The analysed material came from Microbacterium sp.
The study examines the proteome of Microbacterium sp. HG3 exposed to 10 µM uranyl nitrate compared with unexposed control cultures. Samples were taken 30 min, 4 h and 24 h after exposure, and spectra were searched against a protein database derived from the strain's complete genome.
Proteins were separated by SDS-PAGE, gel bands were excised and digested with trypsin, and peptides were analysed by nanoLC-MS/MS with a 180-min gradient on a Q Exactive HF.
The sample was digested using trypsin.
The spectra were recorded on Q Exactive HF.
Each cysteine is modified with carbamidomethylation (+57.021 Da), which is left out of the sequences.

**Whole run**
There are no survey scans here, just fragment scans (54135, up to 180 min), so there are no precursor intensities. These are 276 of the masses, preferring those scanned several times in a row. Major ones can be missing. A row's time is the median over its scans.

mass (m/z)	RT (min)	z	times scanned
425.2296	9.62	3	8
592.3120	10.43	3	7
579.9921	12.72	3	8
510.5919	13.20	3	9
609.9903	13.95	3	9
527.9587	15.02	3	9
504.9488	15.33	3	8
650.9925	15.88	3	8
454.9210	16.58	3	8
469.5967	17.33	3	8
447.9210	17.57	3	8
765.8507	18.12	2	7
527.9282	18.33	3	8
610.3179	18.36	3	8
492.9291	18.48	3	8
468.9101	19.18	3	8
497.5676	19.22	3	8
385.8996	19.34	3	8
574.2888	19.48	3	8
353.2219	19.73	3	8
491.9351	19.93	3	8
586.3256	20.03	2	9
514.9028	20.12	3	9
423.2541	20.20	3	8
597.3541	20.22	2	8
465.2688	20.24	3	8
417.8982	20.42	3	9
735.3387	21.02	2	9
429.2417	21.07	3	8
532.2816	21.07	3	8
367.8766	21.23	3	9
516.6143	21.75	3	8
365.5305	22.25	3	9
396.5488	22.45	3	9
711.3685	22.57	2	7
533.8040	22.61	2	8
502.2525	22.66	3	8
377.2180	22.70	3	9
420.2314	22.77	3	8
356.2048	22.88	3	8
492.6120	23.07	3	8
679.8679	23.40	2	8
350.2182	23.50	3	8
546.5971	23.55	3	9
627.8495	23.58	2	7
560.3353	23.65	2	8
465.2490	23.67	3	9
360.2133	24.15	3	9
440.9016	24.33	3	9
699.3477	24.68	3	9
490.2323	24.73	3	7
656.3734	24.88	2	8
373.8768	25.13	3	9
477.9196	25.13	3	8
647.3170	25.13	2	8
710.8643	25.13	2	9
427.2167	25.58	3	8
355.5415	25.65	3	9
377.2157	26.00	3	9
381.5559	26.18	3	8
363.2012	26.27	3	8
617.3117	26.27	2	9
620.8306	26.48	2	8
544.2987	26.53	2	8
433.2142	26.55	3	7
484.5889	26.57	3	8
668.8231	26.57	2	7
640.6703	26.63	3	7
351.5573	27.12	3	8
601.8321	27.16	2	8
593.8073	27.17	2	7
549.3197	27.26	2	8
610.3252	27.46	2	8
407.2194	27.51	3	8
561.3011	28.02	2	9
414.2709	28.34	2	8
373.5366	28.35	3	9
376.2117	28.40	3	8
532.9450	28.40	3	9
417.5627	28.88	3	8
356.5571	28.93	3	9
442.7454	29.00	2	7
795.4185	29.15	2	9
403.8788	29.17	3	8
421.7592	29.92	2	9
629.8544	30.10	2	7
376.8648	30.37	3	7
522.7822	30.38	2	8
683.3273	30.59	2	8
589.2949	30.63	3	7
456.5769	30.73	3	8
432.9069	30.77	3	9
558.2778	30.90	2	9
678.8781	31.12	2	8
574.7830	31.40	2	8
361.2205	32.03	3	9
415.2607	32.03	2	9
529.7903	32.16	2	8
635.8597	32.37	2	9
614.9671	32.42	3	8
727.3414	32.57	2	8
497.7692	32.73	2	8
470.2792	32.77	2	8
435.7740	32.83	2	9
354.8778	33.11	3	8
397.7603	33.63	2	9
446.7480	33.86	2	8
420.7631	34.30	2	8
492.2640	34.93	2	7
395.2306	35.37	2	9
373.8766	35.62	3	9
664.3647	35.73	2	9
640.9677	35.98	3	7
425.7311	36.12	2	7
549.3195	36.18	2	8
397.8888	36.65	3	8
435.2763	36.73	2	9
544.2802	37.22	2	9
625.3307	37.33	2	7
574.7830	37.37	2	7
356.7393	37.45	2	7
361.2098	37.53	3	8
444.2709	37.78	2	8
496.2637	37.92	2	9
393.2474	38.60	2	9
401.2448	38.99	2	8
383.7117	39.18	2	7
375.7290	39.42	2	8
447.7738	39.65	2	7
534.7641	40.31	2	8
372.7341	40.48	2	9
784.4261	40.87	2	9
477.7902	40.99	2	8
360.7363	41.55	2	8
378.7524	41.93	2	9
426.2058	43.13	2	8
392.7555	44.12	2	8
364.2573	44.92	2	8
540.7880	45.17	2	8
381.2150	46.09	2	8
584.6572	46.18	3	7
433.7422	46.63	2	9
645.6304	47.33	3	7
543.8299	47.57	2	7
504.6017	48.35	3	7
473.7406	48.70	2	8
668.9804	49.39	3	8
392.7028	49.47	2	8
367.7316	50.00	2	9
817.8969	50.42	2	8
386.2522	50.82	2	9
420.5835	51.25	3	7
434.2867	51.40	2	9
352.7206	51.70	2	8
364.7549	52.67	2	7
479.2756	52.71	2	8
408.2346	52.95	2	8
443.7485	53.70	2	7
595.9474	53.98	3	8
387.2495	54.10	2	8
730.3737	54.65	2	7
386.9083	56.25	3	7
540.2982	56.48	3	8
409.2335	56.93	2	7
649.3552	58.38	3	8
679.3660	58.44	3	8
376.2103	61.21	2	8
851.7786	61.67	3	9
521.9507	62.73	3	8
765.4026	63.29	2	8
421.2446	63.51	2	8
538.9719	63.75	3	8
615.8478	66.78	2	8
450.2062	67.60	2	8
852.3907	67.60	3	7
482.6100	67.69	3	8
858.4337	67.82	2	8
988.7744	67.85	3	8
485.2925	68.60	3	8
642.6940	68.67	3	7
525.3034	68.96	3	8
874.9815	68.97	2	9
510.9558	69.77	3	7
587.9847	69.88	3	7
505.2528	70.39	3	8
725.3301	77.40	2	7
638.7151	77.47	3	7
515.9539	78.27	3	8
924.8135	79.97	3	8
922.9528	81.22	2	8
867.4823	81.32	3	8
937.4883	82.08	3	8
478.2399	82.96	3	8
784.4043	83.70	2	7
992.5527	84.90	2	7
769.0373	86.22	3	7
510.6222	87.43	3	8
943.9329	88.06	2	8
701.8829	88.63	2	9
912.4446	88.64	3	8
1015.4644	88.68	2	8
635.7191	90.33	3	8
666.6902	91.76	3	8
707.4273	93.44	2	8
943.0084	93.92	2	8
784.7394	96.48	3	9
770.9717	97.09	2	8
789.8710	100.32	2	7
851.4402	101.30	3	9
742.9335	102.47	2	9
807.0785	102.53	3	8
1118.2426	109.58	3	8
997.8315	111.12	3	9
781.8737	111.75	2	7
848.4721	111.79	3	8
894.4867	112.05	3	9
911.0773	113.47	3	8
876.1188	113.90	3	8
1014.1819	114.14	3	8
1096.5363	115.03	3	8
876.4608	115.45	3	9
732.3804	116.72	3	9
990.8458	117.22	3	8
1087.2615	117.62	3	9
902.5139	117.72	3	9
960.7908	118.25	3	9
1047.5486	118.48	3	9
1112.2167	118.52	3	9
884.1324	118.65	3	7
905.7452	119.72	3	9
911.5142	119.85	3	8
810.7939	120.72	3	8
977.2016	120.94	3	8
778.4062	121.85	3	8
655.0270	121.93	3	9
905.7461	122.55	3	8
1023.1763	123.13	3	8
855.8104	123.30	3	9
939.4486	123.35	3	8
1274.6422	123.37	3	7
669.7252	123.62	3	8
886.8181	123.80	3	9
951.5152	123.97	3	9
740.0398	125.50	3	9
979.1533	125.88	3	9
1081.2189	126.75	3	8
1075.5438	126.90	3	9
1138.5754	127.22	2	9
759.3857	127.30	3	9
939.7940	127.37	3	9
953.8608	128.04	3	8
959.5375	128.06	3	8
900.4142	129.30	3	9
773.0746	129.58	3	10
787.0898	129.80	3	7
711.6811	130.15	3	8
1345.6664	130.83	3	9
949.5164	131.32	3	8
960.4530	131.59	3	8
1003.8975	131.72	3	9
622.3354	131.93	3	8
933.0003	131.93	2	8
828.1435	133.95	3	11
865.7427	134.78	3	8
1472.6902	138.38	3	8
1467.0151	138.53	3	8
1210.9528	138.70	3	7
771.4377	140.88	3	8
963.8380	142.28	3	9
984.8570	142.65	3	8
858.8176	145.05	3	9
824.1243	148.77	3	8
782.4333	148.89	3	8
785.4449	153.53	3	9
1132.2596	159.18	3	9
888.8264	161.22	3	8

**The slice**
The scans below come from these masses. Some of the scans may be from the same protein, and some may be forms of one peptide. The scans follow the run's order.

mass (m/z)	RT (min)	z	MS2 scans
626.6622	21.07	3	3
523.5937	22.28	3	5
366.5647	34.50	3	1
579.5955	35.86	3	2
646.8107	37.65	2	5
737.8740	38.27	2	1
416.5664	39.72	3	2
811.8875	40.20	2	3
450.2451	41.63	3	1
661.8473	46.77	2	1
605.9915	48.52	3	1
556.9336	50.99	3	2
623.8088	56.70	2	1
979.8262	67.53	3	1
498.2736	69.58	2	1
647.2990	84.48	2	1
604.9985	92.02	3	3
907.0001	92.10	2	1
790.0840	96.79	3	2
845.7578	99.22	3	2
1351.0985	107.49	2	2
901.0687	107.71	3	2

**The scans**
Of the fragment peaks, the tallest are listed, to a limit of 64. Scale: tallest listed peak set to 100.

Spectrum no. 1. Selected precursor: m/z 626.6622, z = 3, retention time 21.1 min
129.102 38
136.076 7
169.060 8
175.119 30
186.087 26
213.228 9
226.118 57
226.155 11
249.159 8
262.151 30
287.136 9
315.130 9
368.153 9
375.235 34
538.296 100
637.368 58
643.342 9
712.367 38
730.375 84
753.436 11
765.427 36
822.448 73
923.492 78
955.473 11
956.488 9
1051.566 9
Rank 1: KPSVSGSSPQTGQVYLSR
Confidence: 99%
Competing matches: n/a
Protein: Chaperone protein ClpB (clpB_1, A0A4Y4B7Q1, Microbacterium maritypicum)
Ion assignments:
538.296: y4
730.375: b8
923.492: y8
822.448: y7
637.368: y5
226.118: int(PQ)
712.367: b8-H2O
765.427: y6
375.235: y3
262.151: y2
175.119: y1
186.087: int(GQ)
226.155: b2
287.136: int(QTG)
643.342: b7
136.076: immonium Y

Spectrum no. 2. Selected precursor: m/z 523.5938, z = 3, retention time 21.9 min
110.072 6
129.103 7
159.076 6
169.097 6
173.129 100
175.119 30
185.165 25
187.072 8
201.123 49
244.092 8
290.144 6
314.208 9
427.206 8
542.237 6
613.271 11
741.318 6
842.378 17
Rank 1: SLLVGEGATQADHDR
Confidence: 99%
Competing matches: n/a
Protein: Cation diffusion facilitator family transporter (NMQ05_03605, A0ACD4B7Z8, Microbacterium maritypicum)
Ion assignments:
173.129: a2
201.123: b2
175.119: y1
842.378: y7
613.271: y5
314.208: b3
427.206: y3
244.092: int(GEG)
187.072: int(GE)
290.144: y2
110.072: immonium H
542.237: y4
159.076: int(GE-CO)

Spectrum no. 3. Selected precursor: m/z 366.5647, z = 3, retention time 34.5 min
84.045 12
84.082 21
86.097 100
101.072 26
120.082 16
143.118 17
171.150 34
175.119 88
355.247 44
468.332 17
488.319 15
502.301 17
Rank 1: RVVLQVLDR
Confidence: 99%
Competing matches: n/a
Protein: Protein translocase subunit SecA (secA, A0AAJ5V9M0, Microbacterium maritypicum)
Ion assignments:
86.097: immonium L/I
175.119: y1
355.247: b3
101.072: immonium Q
502.301: y4
468.332: b4
84.045: immonium Q-NH3

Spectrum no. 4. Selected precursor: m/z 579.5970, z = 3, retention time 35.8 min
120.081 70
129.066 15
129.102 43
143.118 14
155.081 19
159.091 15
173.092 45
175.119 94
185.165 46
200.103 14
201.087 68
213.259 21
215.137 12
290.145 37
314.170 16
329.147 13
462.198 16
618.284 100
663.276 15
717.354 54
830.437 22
Rank 1: EALVFDEDDEQRDR
Confidence: 90%
Competing matches: n/a
Protein: Helix-turn-helix domain containing protein (PWF71_13920, A0AAJ5V9F3, Microbacterium maritypicum)
Ion assignments:
175.119: y1
120.081: immonium F
201.087: b2
173.092: a2
290.145: y2
314.170: b3
Looks chimeric with: GAAELVGVGDDR (2+), giving b2 129.066, b3 200.103, b4 329.147, y4 462.198, y6 618.284, y7 717.354, y8 830.437

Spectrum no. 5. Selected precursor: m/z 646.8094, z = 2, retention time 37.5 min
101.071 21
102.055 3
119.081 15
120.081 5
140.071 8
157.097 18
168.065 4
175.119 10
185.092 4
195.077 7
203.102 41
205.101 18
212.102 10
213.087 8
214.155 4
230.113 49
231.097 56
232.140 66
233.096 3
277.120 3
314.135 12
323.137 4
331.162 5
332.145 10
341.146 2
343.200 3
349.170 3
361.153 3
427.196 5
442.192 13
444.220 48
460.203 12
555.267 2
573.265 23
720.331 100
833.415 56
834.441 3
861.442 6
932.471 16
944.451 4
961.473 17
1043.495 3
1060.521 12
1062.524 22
Rank 1: TETQIFEPDGR
Confidence: 99%
Competing matches: n/a
Ion assignments:
720.331: y6
232.140: y2
833.415: y7
231.097: b2
230.113: int(TQ)
444.220: y4
203.102: a2
573.265: y5
1062.524: y9
101.071: immonium Q
961.473: y8
442.192: b4-H2O
460.203: b4
314.135: b3-H2O
212.102: int(TQ-H2O)
175.119: y1
332.145: b3
213.087: b2-H2O
427.196: y4-NH3
120.081: immonium F
944.451: y8-NH3
277.120: int(FE)
102.055: immonium E
343.200: int(TQI)

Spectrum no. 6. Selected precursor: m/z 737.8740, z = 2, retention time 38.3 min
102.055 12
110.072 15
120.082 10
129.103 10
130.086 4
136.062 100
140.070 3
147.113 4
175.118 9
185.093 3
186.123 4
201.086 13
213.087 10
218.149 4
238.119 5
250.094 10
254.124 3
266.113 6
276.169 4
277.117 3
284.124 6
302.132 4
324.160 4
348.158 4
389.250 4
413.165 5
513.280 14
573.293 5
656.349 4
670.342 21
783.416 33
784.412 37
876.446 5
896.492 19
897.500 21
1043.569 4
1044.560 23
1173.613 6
Rank 1: ETAEFIGAHELTR selected as M+1
Confidence: 99%
Competing matches: n/a
Protein: Response regulator (PWF71_04550, A0AAJ6APU4, Microbacterium maritypicum)
Ion assignments:
783.416: y7
897.500: y8 13C
896.492: y8
110.072: immonium H
513.280: y9-H2O++
102.055: a1
120.082: immonium F
213.087: b2-H2O
175.118: y1
284.124: b3-H2O
413.165: b4-H2O
389.250: y3
302.132: b3
1043.569: y9
276.169: y2
348.158: int(AEF)

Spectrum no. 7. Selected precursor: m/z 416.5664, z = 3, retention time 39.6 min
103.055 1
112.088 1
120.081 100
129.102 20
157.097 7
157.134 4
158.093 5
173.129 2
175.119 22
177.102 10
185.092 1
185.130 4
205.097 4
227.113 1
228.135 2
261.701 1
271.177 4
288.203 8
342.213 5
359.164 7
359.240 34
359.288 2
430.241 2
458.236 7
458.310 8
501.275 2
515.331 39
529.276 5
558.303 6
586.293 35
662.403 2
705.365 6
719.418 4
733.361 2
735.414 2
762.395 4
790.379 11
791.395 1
Rank 1: SRDVAGFGVALR
Confidence: 99%
Competing matches: n/a
Ion assignments:
120.081: immonium F
515.331: y5
586.293: b6
359.240: y3
175.119: y1
129.102: int(GV-CO)
790.379: b8
177.102: int(GF-CO)
288.203: y2
458.310: y4
359.164: b3
157.097: int(GV)
458.236: b4
705.365: a7
529.276: b5
342.213: y3-NH3
158.093: y1-NH3
719.418: y7
157.134: int(AL-CO)
185.130: int(AL)
205.097: int(GF)
271.177: y2-NH3
430.241: a4
228.135: int(VAG)
501.275: a5
662.403: y6
733.361: b7
112.088: immonium R-NH3
227.113: b2-NH3

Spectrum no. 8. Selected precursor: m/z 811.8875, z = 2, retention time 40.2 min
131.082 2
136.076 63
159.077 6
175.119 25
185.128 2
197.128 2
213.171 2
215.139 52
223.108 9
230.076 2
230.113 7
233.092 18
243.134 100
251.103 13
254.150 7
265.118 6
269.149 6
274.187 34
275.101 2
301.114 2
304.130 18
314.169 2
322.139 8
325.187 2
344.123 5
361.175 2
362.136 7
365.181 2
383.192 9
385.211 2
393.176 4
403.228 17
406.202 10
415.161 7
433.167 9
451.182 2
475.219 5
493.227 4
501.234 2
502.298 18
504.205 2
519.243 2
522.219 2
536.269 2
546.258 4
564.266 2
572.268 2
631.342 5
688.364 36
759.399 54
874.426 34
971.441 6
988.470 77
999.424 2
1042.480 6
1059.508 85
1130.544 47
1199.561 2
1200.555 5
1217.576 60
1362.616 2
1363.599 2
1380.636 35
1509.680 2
Rank 1: LEYSAANDAGEVEVR
Confidence: 99%
Competing matches: n/a
Protein: Protein translocase subunit SecA (secA, A0AAJ5V9M0, Microbacterium maritypicum)
Ion assignments:
243.134: b2
1059.508: y10
988.470: y9
136.076: immonium Y
1217.576: y12
759.399: y7
215.139: a2
1130.544: y11
688.364: y6
1380.636: y13
274.187: y2
874.426: y8
175.119: y1
304.130: int(YSA-H2O)
502.298: y4
233.092: int(YS-H2O)
403.228: y3
251.103: int(YS)
223.108: int(YS-CO)
322.139: int(YSA)
230.113: int(SAA)
159.077: int(SA)
971.441: y9-NH3
1042.480: y10-NH3
1200.555: y12-NH3
631.342: y5
475.219: b4-H2O
493.227: b4
546.258: b5-H2O
393.176: int(YSAA)
131.082: int(SA-CO)
536.269: a5
301.114: int(AND)
1199.561: y12-H2O
1509.680: y14
564.266: b5
1362.616: y13-H2O
451.182: int(EYSA)
230.076: int(ND)

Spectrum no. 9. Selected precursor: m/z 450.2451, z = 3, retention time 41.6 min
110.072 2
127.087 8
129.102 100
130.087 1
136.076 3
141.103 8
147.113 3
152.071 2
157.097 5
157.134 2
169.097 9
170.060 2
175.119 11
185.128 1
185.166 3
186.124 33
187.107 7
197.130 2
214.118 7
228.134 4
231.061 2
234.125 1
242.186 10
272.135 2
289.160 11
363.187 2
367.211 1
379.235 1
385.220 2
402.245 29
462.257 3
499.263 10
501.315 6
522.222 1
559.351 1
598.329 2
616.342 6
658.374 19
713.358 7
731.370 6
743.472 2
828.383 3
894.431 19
Rank 1: NVLKYDDVLNR
Confidence: 99%
Competing matches: n/a
Protein: Protein translocase subunit SecA (secA, A0AAJ5V9M0, Microbacterium maritypicum)
Ion assignments:
186.124: a2
402.245: y3
894.431: y7
289.160: y2
175.119: y1
713.358: y6-H2O
214.118: b2
501.315: y4
731.370: y6
616.342: y5
136.076: immonium Y
272.135: y2-NH3
385.220: y3-NH3
598.329: y5-H2O
522.222: int(KYDD)

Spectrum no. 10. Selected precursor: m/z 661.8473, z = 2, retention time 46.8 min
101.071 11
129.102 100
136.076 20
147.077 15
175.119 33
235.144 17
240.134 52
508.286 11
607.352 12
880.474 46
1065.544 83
Rank 1: EKGQSWVSFVR
Confidence: 99%
Competing matches: n/a
Protein: Cation diffusion facilitator family transporter (NMQ05_03605, A0ACD4B7Z8, Microbacterium maritypicum)
Ion assignments:
1065.544: y9
240.134: b2-H2O
880.474: y7
175.119: y1
607.352: y5
508.286: y4
101.071: immonium Q

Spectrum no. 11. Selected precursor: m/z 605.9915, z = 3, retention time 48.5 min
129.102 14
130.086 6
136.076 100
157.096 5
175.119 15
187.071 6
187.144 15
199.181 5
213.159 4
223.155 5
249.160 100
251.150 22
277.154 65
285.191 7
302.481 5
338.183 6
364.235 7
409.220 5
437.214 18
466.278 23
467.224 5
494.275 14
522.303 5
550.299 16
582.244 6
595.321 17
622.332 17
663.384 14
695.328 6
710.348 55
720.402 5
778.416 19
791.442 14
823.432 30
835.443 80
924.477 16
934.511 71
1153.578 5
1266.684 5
Rank 1: GELHLIGATTLDEYRK
Confidence: 99%
Competing matches: n/a
Protein: Chaperone protein ClpB (clpB_1, A0A4Y4B7Q1, Microbacterium maritypicum)
Ion assignments:
136.076: immonium Y
710.348: y5
823.432: y6
466.278: y3
251.150: int(LH)
437.214: b4
595.321: y4
924.477: y7
550.299: b5
663.384: b6
791.442: b8
129.102: y1-H2O
364.235: int(LHL)
130.086: y1-NH3
187.071: b2
720.402: b7
409.220: a4
223.155: int(LH-CO)
522.303: a5
1153.578: y10
Looks chimeric with: YLVGGVQGVYR (2+), giving y1 175.119, b2 277.154, y2 338.183, y4 494.275, y5 622.332, y7 778.416, y8 835.443, y9 934.511

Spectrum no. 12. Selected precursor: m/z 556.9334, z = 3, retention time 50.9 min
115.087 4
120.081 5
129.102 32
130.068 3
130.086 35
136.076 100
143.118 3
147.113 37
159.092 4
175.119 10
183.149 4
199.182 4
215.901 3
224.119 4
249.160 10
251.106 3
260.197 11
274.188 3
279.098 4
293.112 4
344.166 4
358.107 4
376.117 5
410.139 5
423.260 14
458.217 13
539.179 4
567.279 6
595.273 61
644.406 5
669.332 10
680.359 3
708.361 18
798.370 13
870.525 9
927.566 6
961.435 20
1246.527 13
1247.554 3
Rank 1: WRDHLYEMDYLK
Confidence: 99%
Competing matches: n/a
Protein: Protein translocase subunit SecA (secA, A0AAJ5V9M0, Microbacterium maritypicum)
Ion assignments:
136.076: immonium Y
595.273: b4
147.113: y1
130.086: y1-NH3
129.102: y1-H2O
961.435: y7
708.361: b5
423.260: y3
798.370: y6
458.217: b3
1246.527: b9
260.197: y2
669.332: y5
567.279: a4
376.117: int(EMD)
410.139: int(MDY)
539.179: int(YEMD)
159.092: immonium W
293.112: int(YE)
279.098: int(DY)
358.107: int(EMD-H2O)
680.359: a5

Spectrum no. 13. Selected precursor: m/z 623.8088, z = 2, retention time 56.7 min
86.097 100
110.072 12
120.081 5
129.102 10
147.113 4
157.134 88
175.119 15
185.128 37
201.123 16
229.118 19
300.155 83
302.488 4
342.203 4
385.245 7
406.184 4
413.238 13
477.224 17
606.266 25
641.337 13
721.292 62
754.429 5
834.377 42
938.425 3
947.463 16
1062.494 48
Rank 1: AIDLIDEACAR
Confidence: 99%
Competing matches: n/a
Protein: Chaperone protein ClpB (clpB_1, A0A4Y4B7Q1, Microbacterium maritypicum)
Ion assignments:
86.097: immonium L/I
157.134: a2
300.155: b3
721.292: y6
1062.494: y9
834.377: y7
185.128: b2
606.266: y5
229.118: int(ID)
477.224: y4
947.463: y8
201.123: int(ID-CO)
175.119: y1
413.238: b4
385.245: a4
342.203: int(IDL)
406.184: y3

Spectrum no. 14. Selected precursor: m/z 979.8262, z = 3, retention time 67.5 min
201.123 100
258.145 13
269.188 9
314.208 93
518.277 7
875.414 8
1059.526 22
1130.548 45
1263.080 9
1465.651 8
Rank 1: SLLVGEGATQADHDRIVDAINAGDEIEK selected as M+1
Confidence: 60%
Competing matches: n/a
Protein: Cation diffusion facilitator family transporter (NMQ05_03605, A0ACD4B7Z8, Microbacterium maritypicum), if the peptide is right
Ion assignments:
201.123: b2
314.208: b3
1059.526: y10
258.145: y2-H2O
875.414: y8
518.277: y4

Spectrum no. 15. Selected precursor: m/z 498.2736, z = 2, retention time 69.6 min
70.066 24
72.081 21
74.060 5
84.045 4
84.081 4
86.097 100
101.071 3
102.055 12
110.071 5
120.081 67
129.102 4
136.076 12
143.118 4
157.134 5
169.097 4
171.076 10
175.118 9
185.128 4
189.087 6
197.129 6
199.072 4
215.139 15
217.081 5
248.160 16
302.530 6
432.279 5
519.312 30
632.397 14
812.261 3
Rank 1: ESFLSALTK
Confidence: 99%
Competing matches: n/a
Protein: Chaperone protein ClpB (clpB_1, A0A4Y4B7Q1, Microbacterium maritypicum)
Ion assignments:
86.097: immonium L/I
120.081: immonium F
519.312: y5
248.160: y2
215.139: int(LT)
632.397: y6
102.055: a1
189.087: a2
197.129: int(LT-H2O)
74.060: immonium T
432.279: y4
217.081: b2
157.134: int(AL-CO)
129.102: y1-H2O
84.081: immonium K-NH3
84.045: immonium E-H2O
185.128: int(AL)
199.072: b2-H2O

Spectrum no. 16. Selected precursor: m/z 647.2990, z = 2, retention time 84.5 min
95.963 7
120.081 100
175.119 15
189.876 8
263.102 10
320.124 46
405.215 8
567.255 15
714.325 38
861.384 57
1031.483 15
Rank 1: FDGLFFSSSMR
Confidence: 99%
Competing matches: n/a
Protein: Phosphate transport system permease protein PstA (pstA, A0AAD3X5M2, Microbacterium maritypicum)
Ion assignments:
120.081: immonium F
861.384: y7
320.124: b3
714.325: y6
175.119: y1
567.255: y5
263.102: b2

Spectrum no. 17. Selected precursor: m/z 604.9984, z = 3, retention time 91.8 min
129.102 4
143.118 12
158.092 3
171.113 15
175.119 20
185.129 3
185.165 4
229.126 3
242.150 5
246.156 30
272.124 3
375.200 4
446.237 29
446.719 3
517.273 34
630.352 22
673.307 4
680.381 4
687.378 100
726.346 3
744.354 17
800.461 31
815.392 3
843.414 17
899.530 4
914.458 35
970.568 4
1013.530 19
Rank 1: DKDGVSAAVAVLGLAAEAR
Confidence: 98%
Competing matches: n/a
Ion assignments:
687.378: y7
914.458: b10
517.273: y5
800.461: y8
246.156: y2
446.237: y4
630.352: y6
175.119: y1
1013.530: b11
843.414: b9
744.354: b8
171.113: int(AV)
143.118: int(AV-CO)
242.150: int(AAV)
970.568: y10
673.307: b7
375.200: y3
899.530: y9
229.126: y2-NH3
726.346: b8-H2O
158.092: y1-NH3
272.124: int(DGV)
185.129: int(LA)

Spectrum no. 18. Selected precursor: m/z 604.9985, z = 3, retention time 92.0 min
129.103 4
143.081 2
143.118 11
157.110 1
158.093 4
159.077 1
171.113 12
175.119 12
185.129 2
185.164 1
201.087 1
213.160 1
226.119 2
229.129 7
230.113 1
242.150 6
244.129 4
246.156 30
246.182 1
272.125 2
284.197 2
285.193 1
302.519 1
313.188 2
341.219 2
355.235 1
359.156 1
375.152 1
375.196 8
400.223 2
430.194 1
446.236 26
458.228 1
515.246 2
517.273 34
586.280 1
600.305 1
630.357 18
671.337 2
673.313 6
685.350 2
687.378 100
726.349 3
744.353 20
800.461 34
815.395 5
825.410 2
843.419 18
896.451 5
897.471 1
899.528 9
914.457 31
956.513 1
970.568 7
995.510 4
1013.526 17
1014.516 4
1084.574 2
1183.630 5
The same precursor as scan 17 and at about the same time. Shared peaks include scan 17's y3, y4, y5, y6, y7, y8, y9 and y10.
Rank 1: DKDGVSAAVAVLGLAAEAR
Confidence: 98%
Competing matches: n/a
Ion assignments:
687.378: y7
517.273: y5
800.461: y8
914.457: b10
246.156: y2
446.236: y4
744.353: b8
630.357: y6
843.419: b9
1013.526: b11
171.113: int(AV)
175.119: y1
143.118: int(AV-CO)
899.528: y9
375.196: y3
229.129: y2-NH3
970.568: y10
673.313: b7
242.150: int(AAV)
1183.630: b13
896.451: b10-H2O
158.093: y1-NH3
995.510: b11-H2O
244.129: b2
515.246: b5
185.129: int(LA)
143.081: int(AA)
284.197: int(AVL)
825.410: b9-H2O
226.119: b2-H2O
313.188: int(AAVA)
272.125: int(DGV)
341.219: int(AVAV)
159.077: int(SA)
359.156: b3
230.113: int(SAA)
213.160: int(VL)
185.164: int(VL-CO)
355.235: int(LGLA)
201.087: int(AE)
157.110: y1-H2O

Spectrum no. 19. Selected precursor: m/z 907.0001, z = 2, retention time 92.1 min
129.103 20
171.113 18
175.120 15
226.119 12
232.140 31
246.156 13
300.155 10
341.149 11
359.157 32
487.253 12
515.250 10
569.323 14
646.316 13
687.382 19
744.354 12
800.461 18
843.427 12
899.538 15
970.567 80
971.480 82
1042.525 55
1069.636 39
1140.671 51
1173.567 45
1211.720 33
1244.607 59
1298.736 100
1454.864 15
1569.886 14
Same neutral mass as scan 18, at another charge and at about the same time. Recurring here: that scan's b8, b9, y1, y2, y7, y8, y9 and y10.
Rank 1: DKDGVSAAVAVLGLAAEAR
Confidence: 90%
Competing matches: n/a
Ion assignments:
1298.736: y14
970.567: y10
1140.671: y12
1069.636: y11
1211.720: y13
359.157: b3
687.382: y7
800.461: y8
175.120: y1
899.538: y9
1569.886: y17
246.156: y2
226.119: b2-H2O
843.427: b9
487.253: a5
744.354: b8
341.149: b3-H2O
515.250: b5
Looks chimeric with: AVIADVAMAPIDLADDGR (2+), giving b2 171.113, y2 232.140, y6 646.316, y9 971.480, y10 1042.525, y11 1173.567

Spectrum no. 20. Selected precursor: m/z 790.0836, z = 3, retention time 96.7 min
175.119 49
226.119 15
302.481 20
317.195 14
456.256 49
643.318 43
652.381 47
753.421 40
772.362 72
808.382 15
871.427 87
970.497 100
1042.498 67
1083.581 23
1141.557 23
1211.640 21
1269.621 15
Rank 1: none found

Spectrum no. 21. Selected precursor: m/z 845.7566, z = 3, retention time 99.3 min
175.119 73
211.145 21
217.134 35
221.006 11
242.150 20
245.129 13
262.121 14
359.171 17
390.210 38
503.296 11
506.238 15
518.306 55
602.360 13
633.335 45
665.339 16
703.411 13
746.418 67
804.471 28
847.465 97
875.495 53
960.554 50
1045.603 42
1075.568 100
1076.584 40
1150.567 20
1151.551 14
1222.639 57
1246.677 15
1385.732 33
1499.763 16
Rank 1: IPFNFASSATNYFDLTLDNTKR
Confidence: 99%
Competing matches: n/a
Ion assignments:
1075.568: y9
847.465: y7
175.119: y1
746.418: y6
1222.639: y10
518.306: y4
960.554: y8
633.335: y5
217.134: int(PF-CO)
1385.732: y11
211.145: b2
1150.567: b11
359.171: int(PFN)
1499.763: y12
506.238: int(PFNF)
262.121: int(FN)
245.129: int(PF)

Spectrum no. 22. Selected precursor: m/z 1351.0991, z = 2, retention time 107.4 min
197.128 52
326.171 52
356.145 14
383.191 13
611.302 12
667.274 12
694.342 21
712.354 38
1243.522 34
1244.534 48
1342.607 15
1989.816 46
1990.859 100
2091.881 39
Rank 1: GLDPVETPEEYEVAWDETYEAMK
Confidence: 60%
Competing matches: n/a
Protein: Protein translocase subunit SecA (secA, A0AAJ5V9M0, Microbacterium maritypicum), if the peptide is right
Ion assignments:
326.171: int(LDP)
1244.534: y10 13C
1989.816: y16
712.354: b7
1243.522: y10
694.342: b7-H2O
1342.607: y11
356.145: int(PEE)
383.191: b4
611.302: b6

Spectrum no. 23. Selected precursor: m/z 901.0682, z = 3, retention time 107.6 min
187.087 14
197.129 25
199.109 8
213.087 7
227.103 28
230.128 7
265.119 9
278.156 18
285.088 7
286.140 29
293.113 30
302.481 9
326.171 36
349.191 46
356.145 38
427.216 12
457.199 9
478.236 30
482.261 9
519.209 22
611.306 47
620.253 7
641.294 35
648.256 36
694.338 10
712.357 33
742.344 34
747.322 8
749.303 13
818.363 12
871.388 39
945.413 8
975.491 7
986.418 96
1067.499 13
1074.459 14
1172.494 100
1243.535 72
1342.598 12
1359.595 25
Rank 1: GLDPVETPEEYEVAWDETYEAMK
Confidence: 99%
Competing matches: n/a
Protein: Protein translocase subunit SecA (secA, A0AAJ5V9M0, Microbacterium maritypicum)
Ion assignments:
1172.494: y9
986.418: y8
1243.535: y10
611.306: b6
349.191: y3
871.388: y7
356.145: int(PEE)
648.256: int(PEEYE)
326.171: int(LDP)
641.294: y5
742.344: y6
712.357: b7
293.113: int(EY)
478.236: y4
286.140: b3
227.103: int(PE)
1359.595: b12
197.129: int(PV)
519.209: int(PEEY)
278.156: y2
1067.499: b10
1342.598: y11
694.338: b7-H2O
482.261: b5
265.119: int(TY)
747.322: int(PEEYEV)
199.109: int(TP)
213.087: int(DP)

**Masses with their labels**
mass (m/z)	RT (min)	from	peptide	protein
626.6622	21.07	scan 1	KPSVSGSSPQTGQVYLSR	Chaperone protein ClpB (A0A4Y4B7Q1)
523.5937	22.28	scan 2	SLLVGEGATQADHDR	Cation diffusion facilitator family transporter (A0ACD4B7Z8)
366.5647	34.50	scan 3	RVVLQVLDR	secA
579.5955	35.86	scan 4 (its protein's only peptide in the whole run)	EALVFDEDDEQRDR	Helix-turn-helix domain containing protein (A0AAJ5V9F3) (rests on one peptide)
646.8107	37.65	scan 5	TETQIFEPDGR	-
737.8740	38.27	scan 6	ETAEFIGAHELTR selected as M+1	Response regulator (A0AAJ6APU4)
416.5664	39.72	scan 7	SRDVAGFGVALR	-
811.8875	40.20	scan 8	LEYSAANDAGEVEVR	secA
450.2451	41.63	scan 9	NVLKYDDVLNR	secA
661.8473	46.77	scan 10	EKGQSWVSFVR	Cation diffusion facilitator family transporter (A0ACD4B7Z8)
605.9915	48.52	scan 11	GELHLIGATTLDEYRK	Chaperone protein ClpB (A0A4Y4B7Q1)
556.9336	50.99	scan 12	WRDHLYEMDYLK	secA
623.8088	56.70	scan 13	AIDLIDEACAR	Chaperone protein ClpB (A0A4Y4B7Q1)
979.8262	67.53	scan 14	SLLVGEGATQADHDRIVDAINAGDEIEK selected as M+1 (uncertain)	Cation diffusion facilitator family transporter (A0ACD4B7Z8), if the peptide is right
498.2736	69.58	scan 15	ESFLSALTK	Chaperone protein ClpB (A0A4Y4B7Q1)
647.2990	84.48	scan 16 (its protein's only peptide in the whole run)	FDGLFFSSSMR	pstA (rests on one peptide)
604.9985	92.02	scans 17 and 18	DKDGVSAAVAVLGLAAEAR	-
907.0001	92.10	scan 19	DKDGVSAAVAVLGLAAEAR	-
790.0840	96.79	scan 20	not assigned	-
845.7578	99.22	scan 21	IPFNFASSATNYFDLTLDNTKR	-
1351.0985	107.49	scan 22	GLDPVETPEEYEVAWDETYEAMK (uncertain)	secA, if the peptide is right
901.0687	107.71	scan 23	GLDPVETPEEYEVAWDETYEAMK	secA

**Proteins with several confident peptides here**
- Scans 1, 11, 13 and 15: 4 peptides of Chaperone protein ClpB (clpB_1, A0A4Y4B7Q1, Microbacterium maritypicum). These scans cover residues 71-88, 139-147, 311-326 and 395-405 of its 875 residues.
- Scans 2 and 10: 2 peptides of Cation diffusion facilitator family transporter (NMQ05_03605, A0ACD4B7Z8, Microbacterium maritypicum). These scans cover residues 144-154 and 218-232 of its 323 residues. Scan 14 may belong here too.
- Scans 3, 8, 9, 12 and 23: 5 peptides of Protein translocase subunit SecA (secA, A0AAJ5V9M0, Microbacterium maritypicum). These scans cover residues 513-535, 641-651, 765-773, 775-786 and 858-872 of its 933 residues. Scan 22 may belong here too.